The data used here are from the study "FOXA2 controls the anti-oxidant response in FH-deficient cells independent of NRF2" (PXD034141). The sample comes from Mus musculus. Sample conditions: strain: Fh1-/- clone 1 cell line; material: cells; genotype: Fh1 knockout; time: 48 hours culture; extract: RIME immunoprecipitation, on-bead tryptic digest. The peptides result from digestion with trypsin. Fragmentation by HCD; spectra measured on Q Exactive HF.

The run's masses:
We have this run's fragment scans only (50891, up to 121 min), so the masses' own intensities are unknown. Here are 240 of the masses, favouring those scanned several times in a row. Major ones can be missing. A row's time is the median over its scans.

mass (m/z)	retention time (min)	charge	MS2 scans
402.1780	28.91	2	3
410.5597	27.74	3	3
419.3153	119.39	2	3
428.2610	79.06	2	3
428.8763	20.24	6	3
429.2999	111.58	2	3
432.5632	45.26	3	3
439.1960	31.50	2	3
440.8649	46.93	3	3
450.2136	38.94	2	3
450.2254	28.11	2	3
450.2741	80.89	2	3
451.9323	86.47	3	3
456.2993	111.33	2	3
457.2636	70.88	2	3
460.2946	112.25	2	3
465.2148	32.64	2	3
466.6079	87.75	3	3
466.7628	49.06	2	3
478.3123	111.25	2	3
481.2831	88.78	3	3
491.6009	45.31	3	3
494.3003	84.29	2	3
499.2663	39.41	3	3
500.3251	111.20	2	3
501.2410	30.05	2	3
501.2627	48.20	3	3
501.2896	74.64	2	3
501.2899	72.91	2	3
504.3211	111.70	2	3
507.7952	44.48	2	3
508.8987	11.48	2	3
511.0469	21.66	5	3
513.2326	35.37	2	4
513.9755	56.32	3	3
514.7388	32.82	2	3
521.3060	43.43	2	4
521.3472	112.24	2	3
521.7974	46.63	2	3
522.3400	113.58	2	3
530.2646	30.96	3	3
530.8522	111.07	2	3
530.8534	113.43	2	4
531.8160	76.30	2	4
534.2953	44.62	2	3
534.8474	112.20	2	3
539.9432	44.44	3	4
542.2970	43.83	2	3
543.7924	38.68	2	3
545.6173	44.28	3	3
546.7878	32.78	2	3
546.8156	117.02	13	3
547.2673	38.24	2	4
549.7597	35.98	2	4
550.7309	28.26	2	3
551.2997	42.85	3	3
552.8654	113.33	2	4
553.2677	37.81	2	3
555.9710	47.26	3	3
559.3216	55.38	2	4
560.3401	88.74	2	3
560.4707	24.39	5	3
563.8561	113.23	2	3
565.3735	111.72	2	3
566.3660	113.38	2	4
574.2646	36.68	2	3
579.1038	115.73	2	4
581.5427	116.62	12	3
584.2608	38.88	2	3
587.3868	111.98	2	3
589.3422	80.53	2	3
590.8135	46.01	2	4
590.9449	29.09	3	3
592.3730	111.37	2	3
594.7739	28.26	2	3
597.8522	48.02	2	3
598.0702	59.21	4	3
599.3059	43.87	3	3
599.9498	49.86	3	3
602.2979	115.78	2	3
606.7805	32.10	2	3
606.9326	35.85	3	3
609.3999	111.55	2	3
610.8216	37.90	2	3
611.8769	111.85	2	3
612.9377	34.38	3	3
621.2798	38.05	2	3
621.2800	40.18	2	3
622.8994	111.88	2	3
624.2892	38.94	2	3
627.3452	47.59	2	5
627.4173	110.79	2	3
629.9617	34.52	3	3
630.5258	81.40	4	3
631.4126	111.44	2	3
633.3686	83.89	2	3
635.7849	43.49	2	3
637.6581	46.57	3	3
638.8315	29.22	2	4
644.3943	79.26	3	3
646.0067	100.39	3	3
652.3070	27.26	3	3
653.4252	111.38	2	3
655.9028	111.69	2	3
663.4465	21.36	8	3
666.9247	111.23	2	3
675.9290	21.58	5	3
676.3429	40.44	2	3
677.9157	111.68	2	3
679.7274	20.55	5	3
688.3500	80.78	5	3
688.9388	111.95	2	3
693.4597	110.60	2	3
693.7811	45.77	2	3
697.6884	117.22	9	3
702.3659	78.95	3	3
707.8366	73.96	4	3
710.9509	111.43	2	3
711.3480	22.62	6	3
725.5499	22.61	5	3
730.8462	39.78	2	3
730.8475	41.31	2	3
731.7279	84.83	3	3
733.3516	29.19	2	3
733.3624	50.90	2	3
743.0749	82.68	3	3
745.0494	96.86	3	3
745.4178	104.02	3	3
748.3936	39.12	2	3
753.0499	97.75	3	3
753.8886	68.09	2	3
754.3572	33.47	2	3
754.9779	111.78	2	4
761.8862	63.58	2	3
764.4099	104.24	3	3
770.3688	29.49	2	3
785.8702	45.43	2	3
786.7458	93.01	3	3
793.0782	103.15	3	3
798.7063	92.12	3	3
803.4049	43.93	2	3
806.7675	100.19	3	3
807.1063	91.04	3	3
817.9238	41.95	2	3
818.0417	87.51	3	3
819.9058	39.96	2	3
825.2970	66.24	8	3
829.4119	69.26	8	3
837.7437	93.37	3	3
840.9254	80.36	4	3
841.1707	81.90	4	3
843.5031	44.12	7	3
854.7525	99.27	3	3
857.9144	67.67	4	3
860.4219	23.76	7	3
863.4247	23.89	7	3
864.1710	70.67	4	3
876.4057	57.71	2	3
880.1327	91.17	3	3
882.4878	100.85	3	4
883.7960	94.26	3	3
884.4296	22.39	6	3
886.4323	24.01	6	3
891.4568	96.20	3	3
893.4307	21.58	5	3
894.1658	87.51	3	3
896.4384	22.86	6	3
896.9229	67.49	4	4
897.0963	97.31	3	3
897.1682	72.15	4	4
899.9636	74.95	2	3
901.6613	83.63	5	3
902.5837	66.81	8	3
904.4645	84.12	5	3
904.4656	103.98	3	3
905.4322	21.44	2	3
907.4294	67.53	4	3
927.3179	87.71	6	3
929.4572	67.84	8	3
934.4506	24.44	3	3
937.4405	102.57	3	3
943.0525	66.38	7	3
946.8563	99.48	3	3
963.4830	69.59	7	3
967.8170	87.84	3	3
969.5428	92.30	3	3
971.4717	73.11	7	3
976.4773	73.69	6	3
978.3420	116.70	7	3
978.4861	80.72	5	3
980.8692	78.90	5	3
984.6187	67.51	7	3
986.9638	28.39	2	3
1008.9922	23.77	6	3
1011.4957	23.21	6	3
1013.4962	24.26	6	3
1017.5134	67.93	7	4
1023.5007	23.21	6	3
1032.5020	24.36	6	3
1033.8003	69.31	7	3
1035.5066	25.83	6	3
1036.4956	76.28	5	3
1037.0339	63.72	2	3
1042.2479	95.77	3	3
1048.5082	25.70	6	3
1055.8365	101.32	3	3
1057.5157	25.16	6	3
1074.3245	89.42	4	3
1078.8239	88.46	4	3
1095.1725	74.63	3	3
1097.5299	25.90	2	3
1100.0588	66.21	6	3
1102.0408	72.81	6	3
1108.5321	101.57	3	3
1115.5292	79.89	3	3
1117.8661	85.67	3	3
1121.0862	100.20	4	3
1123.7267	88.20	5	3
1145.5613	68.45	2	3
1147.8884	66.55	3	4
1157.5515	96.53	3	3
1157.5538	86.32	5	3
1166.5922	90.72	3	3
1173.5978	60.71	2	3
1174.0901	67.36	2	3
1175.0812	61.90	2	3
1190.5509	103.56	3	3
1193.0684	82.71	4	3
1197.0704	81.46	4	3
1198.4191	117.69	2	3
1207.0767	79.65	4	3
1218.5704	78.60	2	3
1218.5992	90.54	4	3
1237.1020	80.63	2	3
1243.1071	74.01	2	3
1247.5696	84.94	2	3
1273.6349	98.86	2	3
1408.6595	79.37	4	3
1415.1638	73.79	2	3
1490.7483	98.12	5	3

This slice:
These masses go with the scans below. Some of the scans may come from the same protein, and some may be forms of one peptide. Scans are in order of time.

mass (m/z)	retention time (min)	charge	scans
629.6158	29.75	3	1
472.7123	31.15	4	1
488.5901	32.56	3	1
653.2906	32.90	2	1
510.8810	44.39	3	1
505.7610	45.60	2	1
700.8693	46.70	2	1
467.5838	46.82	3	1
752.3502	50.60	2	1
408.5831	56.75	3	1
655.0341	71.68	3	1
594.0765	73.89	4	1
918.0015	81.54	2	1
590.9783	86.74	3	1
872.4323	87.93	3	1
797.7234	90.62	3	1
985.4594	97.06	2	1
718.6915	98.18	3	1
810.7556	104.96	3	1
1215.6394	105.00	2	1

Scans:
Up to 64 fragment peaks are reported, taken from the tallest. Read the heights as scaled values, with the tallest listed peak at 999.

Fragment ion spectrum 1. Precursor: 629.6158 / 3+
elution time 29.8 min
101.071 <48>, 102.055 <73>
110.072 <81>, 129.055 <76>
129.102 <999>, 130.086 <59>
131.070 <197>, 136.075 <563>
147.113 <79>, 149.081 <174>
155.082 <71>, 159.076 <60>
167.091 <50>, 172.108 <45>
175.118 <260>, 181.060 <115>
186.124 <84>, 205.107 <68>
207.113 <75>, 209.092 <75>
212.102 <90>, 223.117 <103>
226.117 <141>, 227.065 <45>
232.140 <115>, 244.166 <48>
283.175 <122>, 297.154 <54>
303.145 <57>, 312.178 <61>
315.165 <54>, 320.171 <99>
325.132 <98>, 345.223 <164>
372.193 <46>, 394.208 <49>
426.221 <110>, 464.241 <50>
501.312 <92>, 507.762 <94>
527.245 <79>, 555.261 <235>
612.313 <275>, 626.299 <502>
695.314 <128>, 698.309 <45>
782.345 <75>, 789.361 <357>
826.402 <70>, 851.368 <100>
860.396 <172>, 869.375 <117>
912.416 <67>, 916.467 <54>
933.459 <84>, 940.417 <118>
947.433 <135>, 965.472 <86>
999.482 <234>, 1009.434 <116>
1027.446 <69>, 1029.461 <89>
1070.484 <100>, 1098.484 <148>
Ion assignments: 102.055 immonium E, 110.072 immonium H, 136.075 immonium Y, 159.076 int(SA), 175.118 y1, 303.145 b2-NH3, 312.178 y2, 320.171 b2, 426.221 y3, 555.261 y4, 626.299 y5, 695.314 b5, 782.345 b6, 789.361 y6, 851.368 b7-H2O, 860.396 y7, 869.375 b7, 912.416 a8, 940.417 b8, 947.433 y8, 1009.434 b9-H2O, 1027.446 b9, 1070.484 a10, 1098.484 b10
Assignment: YRPYDSSASAYAENHR, 99%

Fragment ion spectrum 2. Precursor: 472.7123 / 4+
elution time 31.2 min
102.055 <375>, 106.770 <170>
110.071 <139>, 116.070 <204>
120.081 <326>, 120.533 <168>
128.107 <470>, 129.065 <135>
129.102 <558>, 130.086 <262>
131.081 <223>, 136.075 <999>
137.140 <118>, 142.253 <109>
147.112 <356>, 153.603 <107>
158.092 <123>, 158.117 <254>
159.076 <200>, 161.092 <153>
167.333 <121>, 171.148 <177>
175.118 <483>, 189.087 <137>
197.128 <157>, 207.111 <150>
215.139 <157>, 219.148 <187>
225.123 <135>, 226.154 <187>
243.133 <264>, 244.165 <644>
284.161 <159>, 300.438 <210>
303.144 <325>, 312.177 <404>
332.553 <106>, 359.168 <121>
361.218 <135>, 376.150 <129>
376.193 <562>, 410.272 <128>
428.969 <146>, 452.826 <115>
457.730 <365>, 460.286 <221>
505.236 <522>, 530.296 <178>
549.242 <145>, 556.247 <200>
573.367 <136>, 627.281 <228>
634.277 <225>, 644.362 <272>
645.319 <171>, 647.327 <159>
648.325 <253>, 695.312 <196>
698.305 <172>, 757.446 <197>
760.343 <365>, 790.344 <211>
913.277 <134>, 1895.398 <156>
Relative to scan 1, this peptide measures about 0.99 Da heavier. Recurring here: scan 1's b5, y1 and y2. Shifted by that mass: that scan's y4 to 556.247, y5 to 627.281, y6 to 790.344.
Ion assignments: 102.055 immonium E, 110.071 immonium H, 136.075 immonium Y, 158.092 y1-NH3, 175.118 y1, 303.144 b2-NH3, 312.177 y2, 376.150 int(PYD), 556.247 y4, 627.281 y5, 695.312 b5, 790.344 y6
Assignment: YRPYDSSASAYAEN[Deamidated]HR, 90%

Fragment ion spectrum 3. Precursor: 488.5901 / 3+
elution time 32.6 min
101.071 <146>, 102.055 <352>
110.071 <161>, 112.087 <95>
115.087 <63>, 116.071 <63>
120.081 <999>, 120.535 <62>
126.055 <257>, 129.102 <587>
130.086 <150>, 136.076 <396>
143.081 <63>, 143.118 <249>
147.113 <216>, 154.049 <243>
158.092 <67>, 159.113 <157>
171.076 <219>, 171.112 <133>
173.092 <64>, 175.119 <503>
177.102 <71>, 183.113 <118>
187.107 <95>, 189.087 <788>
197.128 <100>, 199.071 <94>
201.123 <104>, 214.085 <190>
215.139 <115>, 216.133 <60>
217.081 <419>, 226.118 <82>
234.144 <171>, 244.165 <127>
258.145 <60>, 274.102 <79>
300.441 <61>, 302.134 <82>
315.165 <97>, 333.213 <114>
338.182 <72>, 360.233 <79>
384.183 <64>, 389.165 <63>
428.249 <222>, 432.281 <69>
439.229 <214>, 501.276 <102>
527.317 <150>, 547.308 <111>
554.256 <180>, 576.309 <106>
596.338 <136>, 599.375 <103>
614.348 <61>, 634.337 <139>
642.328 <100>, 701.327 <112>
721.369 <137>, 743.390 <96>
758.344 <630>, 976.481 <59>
Ion assignments: none made
Assignment: not identified

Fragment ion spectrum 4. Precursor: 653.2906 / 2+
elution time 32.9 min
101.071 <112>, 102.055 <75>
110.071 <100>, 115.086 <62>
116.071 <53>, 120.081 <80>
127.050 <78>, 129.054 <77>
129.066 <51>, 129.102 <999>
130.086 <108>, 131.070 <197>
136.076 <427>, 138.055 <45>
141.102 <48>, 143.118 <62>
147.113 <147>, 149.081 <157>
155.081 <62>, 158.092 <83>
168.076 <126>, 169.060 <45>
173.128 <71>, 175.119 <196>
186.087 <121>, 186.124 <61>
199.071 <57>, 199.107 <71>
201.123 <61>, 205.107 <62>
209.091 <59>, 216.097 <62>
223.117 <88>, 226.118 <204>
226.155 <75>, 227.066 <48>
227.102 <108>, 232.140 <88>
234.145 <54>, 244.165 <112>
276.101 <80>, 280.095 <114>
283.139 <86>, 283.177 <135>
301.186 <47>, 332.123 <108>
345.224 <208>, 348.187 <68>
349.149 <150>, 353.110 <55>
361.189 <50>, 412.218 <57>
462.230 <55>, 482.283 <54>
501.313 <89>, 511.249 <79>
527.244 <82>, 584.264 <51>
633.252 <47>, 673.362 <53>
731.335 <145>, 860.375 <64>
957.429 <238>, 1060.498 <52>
Ion assignments: 101.071 a1, 102.055 immonium E, 129.102 y1-H2O, 130.086 y1-NH3, 136.076 immonium Y, 147.113 y1, 158.092 a2, 168.076 b2-H2O, 169.060 b2-NH3, 186.087 b2, 234.145 y2, 332.123 b3-NH3, 348.187 y3, 349.149 b3, 511.249 y4, 731.335 y6, 860.375 y7, 957.429 y8
Assignment: QGYPEGYYNSK, 99%

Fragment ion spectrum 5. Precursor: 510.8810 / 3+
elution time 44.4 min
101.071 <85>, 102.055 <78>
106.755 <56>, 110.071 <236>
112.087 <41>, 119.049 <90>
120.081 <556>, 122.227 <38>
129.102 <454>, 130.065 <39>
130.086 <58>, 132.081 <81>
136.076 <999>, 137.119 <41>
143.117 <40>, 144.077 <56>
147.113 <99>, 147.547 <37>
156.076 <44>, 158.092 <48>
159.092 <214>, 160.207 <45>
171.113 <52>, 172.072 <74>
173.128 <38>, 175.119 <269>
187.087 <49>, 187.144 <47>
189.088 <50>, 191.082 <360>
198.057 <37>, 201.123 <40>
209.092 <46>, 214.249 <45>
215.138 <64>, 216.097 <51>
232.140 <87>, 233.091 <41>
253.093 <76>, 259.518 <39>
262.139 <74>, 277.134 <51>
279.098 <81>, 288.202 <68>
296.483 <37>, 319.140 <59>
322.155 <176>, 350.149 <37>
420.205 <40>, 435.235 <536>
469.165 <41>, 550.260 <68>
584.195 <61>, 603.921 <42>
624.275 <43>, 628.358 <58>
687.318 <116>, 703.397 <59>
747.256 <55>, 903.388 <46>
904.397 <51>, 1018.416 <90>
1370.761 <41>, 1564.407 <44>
Ion assignments: 102.055 immonium E, 110.071 immonium H, 112.087 immonium R-NH3, 136.076 immonium Y, 158.092 y1-NH3, 159.092 immonium W, 175.119 y1, 253.093 int(HD), 279.098 int(YD), 322.155 a2, 350.149 b2, 435.235 y3, 469.165 int(DSEH), 550.260 y4, 687.318 y5, 903.388 y7, 904.397 y7 iso1, 1018.416 y8
Assignment: YWYDSEHDPYR, 99%

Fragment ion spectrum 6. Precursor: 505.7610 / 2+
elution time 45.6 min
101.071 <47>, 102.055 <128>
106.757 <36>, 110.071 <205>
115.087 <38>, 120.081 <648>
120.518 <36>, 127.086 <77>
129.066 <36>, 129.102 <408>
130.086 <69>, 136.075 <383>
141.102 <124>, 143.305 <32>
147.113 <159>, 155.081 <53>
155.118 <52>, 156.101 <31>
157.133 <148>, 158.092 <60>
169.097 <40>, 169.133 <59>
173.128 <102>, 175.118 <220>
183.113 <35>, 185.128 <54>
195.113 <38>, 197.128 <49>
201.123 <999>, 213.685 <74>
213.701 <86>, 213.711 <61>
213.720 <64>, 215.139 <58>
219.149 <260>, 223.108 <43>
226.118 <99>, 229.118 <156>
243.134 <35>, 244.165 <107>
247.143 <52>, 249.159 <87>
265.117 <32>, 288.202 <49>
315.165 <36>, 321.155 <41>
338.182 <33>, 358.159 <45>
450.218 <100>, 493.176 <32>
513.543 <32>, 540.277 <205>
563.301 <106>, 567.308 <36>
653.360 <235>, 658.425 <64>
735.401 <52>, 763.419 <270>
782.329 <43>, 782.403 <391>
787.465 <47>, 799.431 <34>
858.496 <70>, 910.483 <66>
Ion assignments: 102.055 immonium E, 136.075 immonium Y, 158.092 y1-NH3, 175.118 y1, 201.123 a2, 229.118 b2, 321.155 y2-NH3, 338.182 y2, 358.159 b3, 540.277 y4, 653.360 y5, 782.403 y6
Assignment: DIEITTYR, 98%

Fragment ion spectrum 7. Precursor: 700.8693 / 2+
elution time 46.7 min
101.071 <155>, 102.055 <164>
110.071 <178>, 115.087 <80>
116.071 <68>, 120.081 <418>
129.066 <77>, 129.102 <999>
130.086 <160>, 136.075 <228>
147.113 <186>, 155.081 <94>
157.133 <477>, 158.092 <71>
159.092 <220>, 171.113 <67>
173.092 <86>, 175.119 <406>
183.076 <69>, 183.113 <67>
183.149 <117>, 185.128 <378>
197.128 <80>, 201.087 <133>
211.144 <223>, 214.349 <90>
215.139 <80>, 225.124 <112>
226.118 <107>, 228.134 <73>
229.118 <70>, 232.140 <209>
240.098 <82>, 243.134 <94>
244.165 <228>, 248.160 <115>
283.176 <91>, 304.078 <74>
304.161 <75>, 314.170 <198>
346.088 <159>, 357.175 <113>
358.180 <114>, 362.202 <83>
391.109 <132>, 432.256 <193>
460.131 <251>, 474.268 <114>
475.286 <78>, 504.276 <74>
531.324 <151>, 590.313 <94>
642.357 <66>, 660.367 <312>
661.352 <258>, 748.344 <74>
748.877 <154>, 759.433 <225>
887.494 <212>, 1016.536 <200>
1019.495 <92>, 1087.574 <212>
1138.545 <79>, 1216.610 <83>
Ion assignments: 101.071 immonium Q, 102.055 immonium E, 157.133 a2, 158.092 y1-NH3, 175.119 y1, 185.128 b2, 232.140 y2, 314.170 b3, 357.175 int(EQV), 432.256 y4, 531.324 y5, 642.357 y6-H2O, 660.367 y6, 759.433 y7, 887.494 y8, 1016.536 y9, 1087.574 y10, 1216.610 y11
Assignment: ALEAEQVEVTVGR, 99%

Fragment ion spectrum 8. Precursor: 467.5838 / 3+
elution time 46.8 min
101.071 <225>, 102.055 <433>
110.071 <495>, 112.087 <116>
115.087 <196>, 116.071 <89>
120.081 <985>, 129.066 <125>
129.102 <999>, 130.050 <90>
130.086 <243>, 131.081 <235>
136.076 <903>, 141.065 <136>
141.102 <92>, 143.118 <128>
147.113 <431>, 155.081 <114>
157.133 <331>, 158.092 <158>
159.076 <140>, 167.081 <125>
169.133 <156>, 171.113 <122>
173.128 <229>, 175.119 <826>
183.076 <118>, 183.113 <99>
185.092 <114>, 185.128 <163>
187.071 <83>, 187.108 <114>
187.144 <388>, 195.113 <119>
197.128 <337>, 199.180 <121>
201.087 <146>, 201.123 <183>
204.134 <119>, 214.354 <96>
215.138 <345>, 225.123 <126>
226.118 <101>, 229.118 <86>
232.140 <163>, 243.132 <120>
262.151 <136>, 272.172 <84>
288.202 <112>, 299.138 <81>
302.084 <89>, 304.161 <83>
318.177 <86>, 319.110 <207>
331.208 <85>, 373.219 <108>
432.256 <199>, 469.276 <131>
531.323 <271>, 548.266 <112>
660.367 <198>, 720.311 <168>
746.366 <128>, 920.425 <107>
Same neutral mass as scan 7, at another charge and at about the same time. Shared peaks include that scan's b2, y1, y2, y4, y5 and y6.
Ion assignments: 101.071 immonium Q, 102.055 immonium E, 112.087 immonium R-NH3, 157.133 a2, 158.092 y1-NH3, 175.119 y1, 185.128 b2, 232.140 y2, 331.208 y3, 432.256 y4, 531.323 y5, 660.367 y6
Assignment: ALEAEQVEVTVGR, 99%

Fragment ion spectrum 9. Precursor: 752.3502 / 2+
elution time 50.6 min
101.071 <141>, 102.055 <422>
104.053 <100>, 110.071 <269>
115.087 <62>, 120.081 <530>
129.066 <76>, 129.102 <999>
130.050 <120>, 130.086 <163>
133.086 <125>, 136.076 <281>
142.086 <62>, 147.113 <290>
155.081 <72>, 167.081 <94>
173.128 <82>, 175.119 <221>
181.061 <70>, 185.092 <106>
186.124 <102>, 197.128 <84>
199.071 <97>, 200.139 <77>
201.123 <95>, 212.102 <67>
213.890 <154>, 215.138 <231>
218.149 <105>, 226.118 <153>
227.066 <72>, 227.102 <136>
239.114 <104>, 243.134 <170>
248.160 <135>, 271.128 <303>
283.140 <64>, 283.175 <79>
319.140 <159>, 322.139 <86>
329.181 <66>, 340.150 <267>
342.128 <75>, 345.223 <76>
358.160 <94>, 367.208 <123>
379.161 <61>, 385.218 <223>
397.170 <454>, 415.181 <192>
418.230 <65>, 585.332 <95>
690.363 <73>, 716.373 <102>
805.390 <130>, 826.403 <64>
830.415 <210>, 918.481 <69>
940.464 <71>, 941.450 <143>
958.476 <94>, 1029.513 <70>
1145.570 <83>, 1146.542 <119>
Ion assignments: 101.071 immonium Q, 102.055 immonium E, 104.053 immonium M, 110.071 immonium H, 129.102 y1-H2O, 130.086 y1-NH3, 142.086 b1, 147.113 y1, 243.134 a2, 248.160 y2, 271.128 b2, 340.150 b3-H2O, 358.160 b3, 367.208 y3-H2O, 385.218 y3, 397.170 b4-H2O, 415.181 b4, 585.332 y5, 716.373 y6, 830.415 y7, 940.464 y8-H2O, 941.450 y8-NH3, 958.476 y8, 1146.542 y10
Assignment: [Formyl]-LESGMQNMSIHTK, 90%

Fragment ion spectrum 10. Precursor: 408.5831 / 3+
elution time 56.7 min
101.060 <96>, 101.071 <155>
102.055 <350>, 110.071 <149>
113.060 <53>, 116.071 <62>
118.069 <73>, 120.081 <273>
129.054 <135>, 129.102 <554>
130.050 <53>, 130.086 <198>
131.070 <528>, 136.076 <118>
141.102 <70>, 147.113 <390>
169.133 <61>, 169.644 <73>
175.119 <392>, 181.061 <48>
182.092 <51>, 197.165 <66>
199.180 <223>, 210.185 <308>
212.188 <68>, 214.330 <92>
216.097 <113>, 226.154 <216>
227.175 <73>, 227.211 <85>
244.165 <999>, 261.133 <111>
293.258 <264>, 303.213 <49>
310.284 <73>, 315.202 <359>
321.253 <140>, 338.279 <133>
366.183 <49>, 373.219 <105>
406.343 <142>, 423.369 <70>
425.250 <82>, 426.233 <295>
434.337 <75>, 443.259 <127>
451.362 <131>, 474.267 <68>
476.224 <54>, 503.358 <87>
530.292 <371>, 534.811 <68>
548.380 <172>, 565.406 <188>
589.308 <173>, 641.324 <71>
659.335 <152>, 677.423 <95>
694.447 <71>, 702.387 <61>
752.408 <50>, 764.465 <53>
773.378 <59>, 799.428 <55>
Ion assignments: 101.071 immonium Q, 102.055 immonium E, 129.102 y1-H2O, 130.086 y1-NH3, 147.113 y1, 226.154 b2, 244.165 y2, 315.202 y5^2+, 425.250 b4
Assignment: KPAQAVKKEPK, 90%

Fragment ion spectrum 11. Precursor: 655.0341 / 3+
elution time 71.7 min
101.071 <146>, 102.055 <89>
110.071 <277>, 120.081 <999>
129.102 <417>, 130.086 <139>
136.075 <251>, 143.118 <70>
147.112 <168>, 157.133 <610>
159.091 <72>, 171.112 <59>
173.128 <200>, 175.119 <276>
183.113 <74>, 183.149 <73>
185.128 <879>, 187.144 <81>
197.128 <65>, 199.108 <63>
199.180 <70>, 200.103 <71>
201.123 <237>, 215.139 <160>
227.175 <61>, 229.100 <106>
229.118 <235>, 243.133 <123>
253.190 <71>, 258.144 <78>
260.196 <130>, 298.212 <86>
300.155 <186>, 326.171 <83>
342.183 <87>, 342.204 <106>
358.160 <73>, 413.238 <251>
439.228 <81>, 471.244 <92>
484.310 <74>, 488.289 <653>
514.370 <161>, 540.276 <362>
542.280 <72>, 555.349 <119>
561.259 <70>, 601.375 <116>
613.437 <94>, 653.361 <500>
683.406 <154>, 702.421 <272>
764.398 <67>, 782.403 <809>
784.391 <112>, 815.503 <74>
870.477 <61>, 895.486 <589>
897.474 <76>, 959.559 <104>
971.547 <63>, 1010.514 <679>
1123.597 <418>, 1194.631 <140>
Ion assignments: 101.071 immonium Q, 102.055 immonium E, 120.081 immonium F, 129.102 y1-H2O, 130.086 y1-NH3, 147.112 y1, 258.144 b2, 260.196 y2, 298.212 int(LLA), 342.183 int(LPM), 342.204 b6^2+, 484.310 b4, 488.289 y4, 555.349 b5, 601.375 y5, 683.406 b6, 702.421 y6, 815.503 y7, 959.559 y9
Assignment: KELLAQFSSGSLTLPMLK, 99%

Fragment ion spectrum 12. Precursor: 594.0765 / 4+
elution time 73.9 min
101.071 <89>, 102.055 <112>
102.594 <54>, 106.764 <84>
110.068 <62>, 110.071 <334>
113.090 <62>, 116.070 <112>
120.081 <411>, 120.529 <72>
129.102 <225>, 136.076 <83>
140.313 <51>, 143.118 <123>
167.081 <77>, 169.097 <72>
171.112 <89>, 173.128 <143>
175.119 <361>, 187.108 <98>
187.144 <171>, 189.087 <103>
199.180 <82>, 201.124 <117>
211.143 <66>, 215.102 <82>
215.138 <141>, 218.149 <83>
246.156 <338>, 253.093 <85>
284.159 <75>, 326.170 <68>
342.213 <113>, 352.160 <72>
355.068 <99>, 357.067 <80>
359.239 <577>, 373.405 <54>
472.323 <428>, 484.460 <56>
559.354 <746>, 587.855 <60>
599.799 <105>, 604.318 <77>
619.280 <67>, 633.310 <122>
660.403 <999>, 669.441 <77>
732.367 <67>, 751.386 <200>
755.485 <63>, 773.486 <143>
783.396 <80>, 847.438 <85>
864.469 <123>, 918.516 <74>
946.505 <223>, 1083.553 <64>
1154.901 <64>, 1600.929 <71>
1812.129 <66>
Ion assignments: 101.071 immonium Q, 110.071 immonium H, 136.076 immonium Y, 143.118 int(GL-CO), 171.112 int(GL), 173.128 int(TV-CO), 175.119 y1, 187.108 int(DV-CO), 187.144 int(LT-CO), 189.087 int(TS), 201.124 int(TV), 215.102 int(DV), 215.138 int(LT), 246.156 y2, 253.093 int(HD), 342.213 y3-NH3, 352.160 int(VHD), 359.239 y3, 472.323 y4, 559.354 y5, 599.799 b11^2+, 633.310 b6, 660.403 y6, 773.486 y7, 847.438 b8, 918.516 a9, 946.505 b9
Assignment: RYQAGGLTVHDVTTTLTSLLAR, 99%

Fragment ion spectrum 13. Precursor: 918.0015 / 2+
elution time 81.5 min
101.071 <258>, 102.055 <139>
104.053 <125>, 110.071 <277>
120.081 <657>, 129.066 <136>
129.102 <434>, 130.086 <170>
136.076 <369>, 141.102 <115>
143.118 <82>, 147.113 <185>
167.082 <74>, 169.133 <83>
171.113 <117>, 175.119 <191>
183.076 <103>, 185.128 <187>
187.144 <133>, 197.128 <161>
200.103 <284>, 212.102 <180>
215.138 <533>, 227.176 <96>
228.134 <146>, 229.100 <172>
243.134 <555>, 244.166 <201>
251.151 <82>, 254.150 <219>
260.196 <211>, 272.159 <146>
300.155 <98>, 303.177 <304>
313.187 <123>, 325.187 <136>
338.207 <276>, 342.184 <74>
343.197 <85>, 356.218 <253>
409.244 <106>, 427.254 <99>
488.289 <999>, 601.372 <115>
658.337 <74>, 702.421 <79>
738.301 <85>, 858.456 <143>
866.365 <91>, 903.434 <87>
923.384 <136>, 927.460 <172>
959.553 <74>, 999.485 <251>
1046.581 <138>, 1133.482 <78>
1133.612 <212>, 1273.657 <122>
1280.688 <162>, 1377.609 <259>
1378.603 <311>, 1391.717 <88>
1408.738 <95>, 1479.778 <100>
Against scan 11, the neutral mass is about 128.09 Da lighter. The peaks in common include that scan's y1, y2, y4, y5, y6 and y9. Shifted by that mass: scan 11's b4 to 356.218 (b3 here), b5 to 427.254 (b4 here).
Ion assignments: 101.071 immonium Q, 102.055 a1, 104.053 immonium M, 120.081 immonium F, 129.102 y1-H2O, 130.086 y1-NH3, 147.113 y1, 185.128 int(LA), 200.103 int(AQ), 215.138 a2, 227.176 int(LL), 229.100 int(PM), 243.134 b2, 260.196 y2, 313.187 int(LAQ), 338.207 b3-H2O, 342.184 int(LPM), 356.218 b3, 409.244 b4-H2O, 427.254 b4, 488.289 y4, 601.372 y5, 702.421 y6, 959.553 y9, 1046.581 y10, 1133.612 y11, 1280.688 y12, 1391.717 y13-NH3, 1408.738 y13, 1479.778 y14
Assignment: ELLAQFSSGSLTLPMLK, 99%
Probably co-isolated: NHEEEVQGLEAQIASSGLTVEVDAPK, charge 3, m/z 917.46; its peaks: 244.166 y2, 658.337 y6, 738.301 b6, 858.456 y8, 866.365 b7, 923.384 b8, 1273.657 y13

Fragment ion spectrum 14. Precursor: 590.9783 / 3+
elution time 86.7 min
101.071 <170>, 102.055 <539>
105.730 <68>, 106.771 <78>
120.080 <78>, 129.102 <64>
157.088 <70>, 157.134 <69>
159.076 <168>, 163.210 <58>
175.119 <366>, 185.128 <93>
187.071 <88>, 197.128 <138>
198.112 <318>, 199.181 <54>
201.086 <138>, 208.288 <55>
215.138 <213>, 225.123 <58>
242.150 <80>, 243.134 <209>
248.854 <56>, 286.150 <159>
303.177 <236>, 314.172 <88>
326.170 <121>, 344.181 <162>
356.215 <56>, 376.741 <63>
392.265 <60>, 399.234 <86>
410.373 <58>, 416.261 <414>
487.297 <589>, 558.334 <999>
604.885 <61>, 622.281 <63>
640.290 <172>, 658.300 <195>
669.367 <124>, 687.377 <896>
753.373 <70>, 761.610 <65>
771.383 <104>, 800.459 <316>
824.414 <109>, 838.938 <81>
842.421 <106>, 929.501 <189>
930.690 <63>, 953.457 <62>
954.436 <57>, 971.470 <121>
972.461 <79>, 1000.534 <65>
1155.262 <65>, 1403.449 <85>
Ion assignments: 101.071 immonium Q, 102.055 immonium E, 157.134 int(LA-CO), 159.076 a2, 175.119 y1, 185.128 int(LA), 187.071 b2, 201.086 int(AE), 215.138 int(EL-CO), 225.123 int(EL-H2O), 242.150 int(LQ), 243.134 int(EL), 286.150 y2-NH3, 303.177 y2, 314.172 int(LAE), 326.170 int(TK[Glutaryl]-H2O), 344.181 int(TK[Glutaryl]), 356.215 int(K[Glutaryl]L), 399.234 y3-NH3, 416.261 y3, 487.297 y4, 558.334 y5, 640.290 b5-H2O, 658.300 b5, 669.367 y6-H2O, 687.377 y6, 753.373 b6-H2O, 771.383 b6, 800.459 y7, 824.414 b7-H2O, 842.421 b7, 929.501 y8, 953.457 b8-H2O, 954.436 b8-NH3, 971.470 b8, 1000.534 y9
Assignment: DAQTK[Glutaryl]LAELEAALQR, 90%

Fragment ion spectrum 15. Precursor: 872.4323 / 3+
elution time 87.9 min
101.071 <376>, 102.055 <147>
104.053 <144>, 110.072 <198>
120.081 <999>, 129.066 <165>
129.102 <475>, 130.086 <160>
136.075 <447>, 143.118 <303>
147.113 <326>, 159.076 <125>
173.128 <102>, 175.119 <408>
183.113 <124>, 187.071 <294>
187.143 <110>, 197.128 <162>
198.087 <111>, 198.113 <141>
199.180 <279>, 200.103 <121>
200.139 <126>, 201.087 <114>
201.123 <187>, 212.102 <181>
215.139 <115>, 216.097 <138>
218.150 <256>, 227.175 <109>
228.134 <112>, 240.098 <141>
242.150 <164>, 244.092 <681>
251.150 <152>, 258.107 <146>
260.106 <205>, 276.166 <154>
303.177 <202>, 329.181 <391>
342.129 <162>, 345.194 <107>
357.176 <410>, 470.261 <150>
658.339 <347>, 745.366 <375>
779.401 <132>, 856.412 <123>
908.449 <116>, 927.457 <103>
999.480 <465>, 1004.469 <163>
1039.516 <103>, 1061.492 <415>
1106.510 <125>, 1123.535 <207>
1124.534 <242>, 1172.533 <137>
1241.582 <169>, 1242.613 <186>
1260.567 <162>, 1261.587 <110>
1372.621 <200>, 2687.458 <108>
Ion assignments: 101.071 immonium Q, 102.055 immonium E, 104.053 immonium M, 129.102 y1-H2O, 130.086 y1-NH3, 147.113 y1, 159.076 a2, 187.071 b2, 200.139 y2-H2O, 201.123 y2-NH3, 216.097 a3, 218.150 y2, 242.150 int(AGI), 244.092 b3, 329.181 a4, 342.129 int(PDE), 357.176 b4, 470.261 b5, 658.339 y6, 745.366 y7, 1004.469 y9, 1061.492 y10, 1172.533 y11-NH3, 1242.613 b12
Assignment: DAGIITQETLEALAQGMQSPDEVAK, 99%

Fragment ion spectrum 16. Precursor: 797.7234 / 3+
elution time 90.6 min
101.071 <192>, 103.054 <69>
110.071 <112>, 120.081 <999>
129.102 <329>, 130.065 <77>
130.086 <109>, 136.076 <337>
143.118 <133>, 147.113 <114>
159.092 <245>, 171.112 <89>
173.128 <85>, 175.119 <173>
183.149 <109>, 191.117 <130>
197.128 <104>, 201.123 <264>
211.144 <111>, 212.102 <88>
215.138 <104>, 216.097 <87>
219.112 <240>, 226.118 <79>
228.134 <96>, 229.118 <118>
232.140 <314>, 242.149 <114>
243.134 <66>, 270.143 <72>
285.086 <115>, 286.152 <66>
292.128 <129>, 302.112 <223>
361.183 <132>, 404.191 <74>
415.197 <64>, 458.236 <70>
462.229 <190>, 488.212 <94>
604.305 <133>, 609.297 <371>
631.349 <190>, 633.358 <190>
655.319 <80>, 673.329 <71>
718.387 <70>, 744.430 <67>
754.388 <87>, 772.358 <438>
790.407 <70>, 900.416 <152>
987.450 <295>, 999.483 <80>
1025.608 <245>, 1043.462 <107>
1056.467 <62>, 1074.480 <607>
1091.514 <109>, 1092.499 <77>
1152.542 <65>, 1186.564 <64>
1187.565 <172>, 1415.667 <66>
Ion assignments: 101.071 immonium Q, 120.081 immonium F, 136.076 immonium Y, 159.092 immonium W, 173.128 int(TV-CO), 175.119 y1, 191.117 a2, 201.123 int(TV), 216.097 int(SQ), 219.112 b2, 229.118 int(DL), 232.140 y2, 286.152 int(VW), 292.128 int(QY), 302.112 int(WD), 361.183 y3, 404.191 b4, 415.197 int(WDL), 462.229 y4, 488.212 b5-NH3, 604.305 b6, 609.297 y5, 673.329 b7-H2O, 772.358 y6, 790.407 b8, 900.416 y7, 987.450 y8, 1056.467 y9-H2O, 1074.480 y9, 1091.514 b10, 1187.565 y10, 1415.667 y12
Assignment: FAGQTVSVWDLLSSQYFTEGR, 99%

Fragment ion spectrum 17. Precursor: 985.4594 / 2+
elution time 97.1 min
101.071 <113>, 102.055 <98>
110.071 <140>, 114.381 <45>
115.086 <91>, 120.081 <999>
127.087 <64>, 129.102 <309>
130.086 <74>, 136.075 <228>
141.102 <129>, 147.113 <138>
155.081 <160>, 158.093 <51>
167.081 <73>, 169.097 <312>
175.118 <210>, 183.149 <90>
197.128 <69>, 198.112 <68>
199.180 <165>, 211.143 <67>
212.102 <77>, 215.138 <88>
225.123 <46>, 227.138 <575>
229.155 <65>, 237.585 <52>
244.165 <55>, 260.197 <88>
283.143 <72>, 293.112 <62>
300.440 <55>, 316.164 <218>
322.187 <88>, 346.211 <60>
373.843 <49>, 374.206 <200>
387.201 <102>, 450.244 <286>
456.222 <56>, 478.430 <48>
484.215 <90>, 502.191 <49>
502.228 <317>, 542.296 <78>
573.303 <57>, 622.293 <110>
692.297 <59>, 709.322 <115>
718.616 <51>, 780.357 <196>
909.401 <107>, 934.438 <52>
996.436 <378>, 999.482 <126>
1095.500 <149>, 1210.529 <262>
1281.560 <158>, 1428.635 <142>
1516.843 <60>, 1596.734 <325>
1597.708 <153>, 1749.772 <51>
Ion assignments: 102.055 immonium E, 120.081 immonium F, 141.102 int(PA-CO), 158.093 y1-NH3, 169.097 int(PA), 175.118 y1, 227.138 b2, 316.164 int(FPA), 322.187 y2, 346.211 a3, 374.206 b3, 387.201 int(PAFA), 450.244 y4, 502.228 int(PAFAD), 542.296 b5, 622.293 y6, 692.297 y7-NH3, 709.322 y7, 780.357 y8, 909.401 y9, 996.436 y10, 1095.500 y11, 1210.529 y12, 1281.560 y13, 1428.635 y14, 1596.734 y16
Assignment: [Acetyl]-ALFPAFADVSEASGDGAFR, 90%

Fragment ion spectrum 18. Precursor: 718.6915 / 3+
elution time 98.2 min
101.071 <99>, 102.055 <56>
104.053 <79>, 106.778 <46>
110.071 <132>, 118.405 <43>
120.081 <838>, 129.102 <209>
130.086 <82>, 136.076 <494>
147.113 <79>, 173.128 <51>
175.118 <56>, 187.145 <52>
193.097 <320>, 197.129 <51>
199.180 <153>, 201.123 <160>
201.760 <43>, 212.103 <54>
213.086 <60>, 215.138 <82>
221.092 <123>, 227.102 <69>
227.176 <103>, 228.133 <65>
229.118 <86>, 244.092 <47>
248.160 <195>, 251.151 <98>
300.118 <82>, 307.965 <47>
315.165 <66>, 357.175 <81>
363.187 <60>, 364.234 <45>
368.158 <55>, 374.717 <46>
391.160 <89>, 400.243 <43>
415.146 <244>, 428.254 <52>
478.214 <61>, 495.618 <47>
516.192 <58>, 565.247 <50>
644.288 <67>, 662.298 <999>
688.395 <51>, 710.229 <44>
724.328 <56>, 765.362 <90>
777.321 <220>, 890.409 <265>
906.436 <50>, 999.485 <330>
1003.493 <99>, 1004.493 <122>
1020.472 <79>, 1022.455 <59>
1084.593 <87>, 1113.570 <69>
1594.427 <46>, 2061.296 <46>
Ion assignments: 101.071 immonium Q, 120.081 immonium F, 129.102 y1-H2O, 130.086 y1-NH3, 136.076 immonium Y, 147.113 y1, 173.128 int(SI-CO), 193.097 a2, 199.180 int(IL-CO), 201.123 int(SI), 213.086 int(DP), 221.092 b2, 227.176 int(IL), 228.133 int(LN), 229.118 int(LD), 244.092 int(DQ), 248.160 y2, 300.118 int(DPS), 315.165 int(LNS), 357.175 int(DQI), 363.187 y3, 368.158 b3, 391.160 int(FDQ), 415.146 int(DPSD), 478.214 y4, 516.192 int(PSDDT), 565.247 y5, 644.288 y6-H2O, 662.298 y6, 724.328 b6, 777.321 y7, 890.409 y8, 1003.493 y9, 1004.493 y9 iso1, 1020.472 b9-H2O
Assignment: GYFDQILNSILLDPSDDTK, 99%

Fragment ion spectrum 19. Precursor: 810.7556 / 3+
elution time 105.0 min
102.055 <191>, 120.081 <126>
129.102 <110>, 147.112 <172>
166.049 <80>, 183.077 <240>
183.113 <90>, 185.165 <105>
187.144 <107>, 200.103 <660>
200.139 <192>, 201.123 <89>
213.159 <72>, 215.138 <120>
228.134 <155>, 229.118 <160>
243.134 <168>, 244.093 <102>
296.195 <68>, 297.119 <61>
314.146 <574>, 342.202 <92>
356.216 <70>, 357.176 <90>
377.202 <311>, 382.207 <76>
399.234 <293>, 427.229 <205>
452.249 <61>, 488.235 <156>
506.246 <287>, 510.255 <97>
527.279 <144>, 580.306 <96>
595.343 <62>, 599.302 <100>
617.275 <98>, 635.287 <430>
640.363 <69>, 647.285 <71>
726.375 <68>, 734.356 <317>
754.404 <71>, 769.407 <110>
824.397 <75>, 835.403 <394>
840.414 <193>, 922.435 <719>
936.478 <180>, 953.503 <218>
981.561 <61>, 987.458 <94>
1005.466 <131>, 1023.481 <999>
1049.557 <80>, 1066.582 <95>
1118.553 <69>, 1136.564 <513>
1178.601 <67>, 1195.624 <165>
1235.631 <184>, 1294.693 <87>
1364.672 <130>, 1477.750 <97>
Ion assignments: 102.055 immonium E, 129.102 y1-H2O, 147.112 y1, 183.077 b2-NH3, 183.113 int(TV-H2O), 185.165 int(VI-CO), 187.144 int(IT-CO), 200.103 b2, 200.139 int(NI-CO), 201.123 int(TV), 213.159 int(VI), 215.138 int(IT), 228.134 int(NI), 229.118 int(EV), 243.134 int(LE), 244.093 int(EN), 297.119 b3-NH3, 314.146 b3, 342.202 int(LEV), 356.216 int(LLE), 357.176 int(LEN), 377.202 y3, 399.234 a4, 427.229 b4, 488.235 y4-H2O, 506.246 y4, 580.306 b6-NH3, 617.275 y5-H2O, 635.287 y5, 726.375 b7, 734.356 y6, 835.403 y7, 840.414 b8, 922.435 y8, 936.478 b9-NH3, 953.503 b9, 1005.466 y9-H2O, 1023.481 y9, 1049.557 b10-NH3, 1066.582 b10, 1118.553 y10-H2O, 1136.564 y10, 1178.601 b11-NH3, 1195.624 b11, 1235.631 y11, 1294.693 b12, 1364.672 y12, 1477.750 y13
Assignment: AQNIGLENLLEVITSTVEETEK, 99%

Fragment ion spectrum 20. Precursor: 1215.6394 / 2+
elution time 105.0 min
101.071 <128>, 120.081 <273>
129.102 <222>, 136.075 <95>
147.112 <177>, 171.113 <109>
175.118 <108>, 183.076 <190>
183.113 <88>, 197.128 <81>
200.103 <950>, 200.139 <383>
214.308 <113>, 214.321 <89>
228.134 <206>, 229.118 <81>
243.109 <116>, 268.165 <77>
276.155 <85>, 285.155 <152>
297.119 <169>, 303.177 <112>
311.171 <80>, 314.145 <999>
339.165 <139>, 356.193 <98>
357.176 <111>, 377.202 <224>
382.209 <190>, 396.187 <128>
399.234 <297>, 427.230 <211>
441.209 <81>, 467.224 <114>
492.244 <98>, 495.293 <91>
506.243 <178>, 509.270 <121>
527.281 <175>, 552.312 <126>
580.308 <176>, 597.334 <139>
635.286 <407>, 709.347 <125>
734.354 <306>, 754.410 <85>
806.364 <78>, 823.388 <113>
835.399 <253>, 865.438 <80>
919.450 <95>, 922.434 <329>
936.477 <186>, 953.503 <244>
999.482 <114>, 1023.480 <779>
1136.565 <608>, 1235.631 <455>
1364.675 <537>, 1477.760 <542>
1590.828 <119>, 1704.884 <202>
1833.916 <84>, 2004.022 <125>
The same neutral mass as scan 19, in a different charge state and at about the same time. Shared peaks include that scan's y6, y7, y8, y9, y10, y11, y12 and y13.
Ion assignments: 101.071 immonium Q, 129.102 y1-H2O, 147.112 y1, 171.113 int(IG), 183.076 b2-NH3, 200.103 b2, 200.139 int(NI-CO), 228.134 int(NI), 229.118 int(EV), 243.109 int(QN), 276.155 y2, 285.155 int(NIG), 297.119 b3-NH3, 314.145 b3, 339.165 int(LEN-H2O), 356.193 int(QNI), 357.176 int(LEN), 377.202 y3, 399.234 a4, 427.230 b4, 467.224 b5-NH3, 506.243 y4, 580.308 b6-NH3, 597.334 b6, 635.286 y5, 709.347 b7-NH3, 734.354 y6, 823.388 b8-NH3, 835.399 y7, 922.434 y8, 936.477 b9-NH3, 953.503 b9, 1023.480 y9, 1136.565 y10, 1235.631 y11, 1364.675 y12, 1477.760 y13, 1590.828 y14, 1704.884 y15, 1833.916 y16, 2004.022 y18
Assignment: AQNIGLENLLEVITSTVEETEK, 99%

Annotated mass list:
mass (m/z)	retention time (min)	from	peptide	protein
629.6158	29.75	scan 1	YRPYDSSASAYAENHR	Sec16a
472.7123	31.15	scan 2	YRPYDSSASAYAEN[Deamidated]HR	Sec16a
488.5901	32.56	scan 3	unknown	-
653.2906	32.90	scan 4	QGYPEGYYNSK	Sec16a
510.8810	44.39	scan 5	YWYDSEHDPYR	Sec16a
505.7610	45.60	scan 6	DIEITTYR	Krt8 (or a close relative)
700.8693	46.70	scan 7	ALEAEQVEVTVGR	Eppk1
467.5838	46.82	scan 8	ALEAEQVEVTVGR	Eppk1
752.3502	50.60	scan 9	[Formyl]-LESGMQNMSIHTK	Krt8 (or a close relative)
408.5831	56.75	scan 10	KPAQAVKKEPK	Sec16a
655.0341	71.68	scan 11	KELLAQFSSGSLTLPMLK	Eppk1
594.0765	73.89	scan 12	RYQAGGLTVHDVTTTLTSLLAR	Eppk1
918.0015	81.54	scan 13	ELLAQFSSGSLTLPMLK	Eppk1
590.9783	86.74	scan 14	DAQTK[Glutaryl]LAELEAALQR	Krt8 (or a close relative)
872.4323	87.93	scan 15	DAGIITQETLEALAQGMQSPDEVAK	Eppk1
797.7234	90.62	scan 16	FAGQTVSVWDLLSSQYFTEGR	Eppk1
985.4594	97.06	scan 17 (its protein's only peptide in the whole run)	[Acetyl]-ALFPAFADVSEASGDGAFR	Nrde2 (rests on one peptide)
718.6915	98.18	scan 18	GYFDQILNSILLDPSDDTK	Eppk1
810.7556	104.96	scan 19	AQNIGLENLLEVITSTVEETEK	Eppk1
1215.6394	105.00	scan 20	AQNIGLENLLEVITSTVEETEK	Eppk1

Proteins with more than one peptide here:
- Scans 1, 2, 4, 5 and 10: 4 peptides of Protein transport protein Sec16A (Sec16a, E9QAT4). These scans cover residues 1215-1230, 1252-1262, 1306-1316 and 2110-2120 of its 2357 residues.
- Scans 6, 9 and 14: 3 peptides of Keratin, type II cytoskeletal 8 (Krt8, P11679). These scans cover residues 354-368, 391-398 and 408-420 of its 490 residues.
- Scans 7, 8, 11, 12, 13, 15, 16, 18, 19 and 20: 8 peptides of Epiplakin (Eppk1, Q8R0W0). These scans cover residues 755-773, 1218-1242, 1797-1817, 1827-1848, 2110-2122, 2551-2568 and 2997-3018 of its 6548 residues.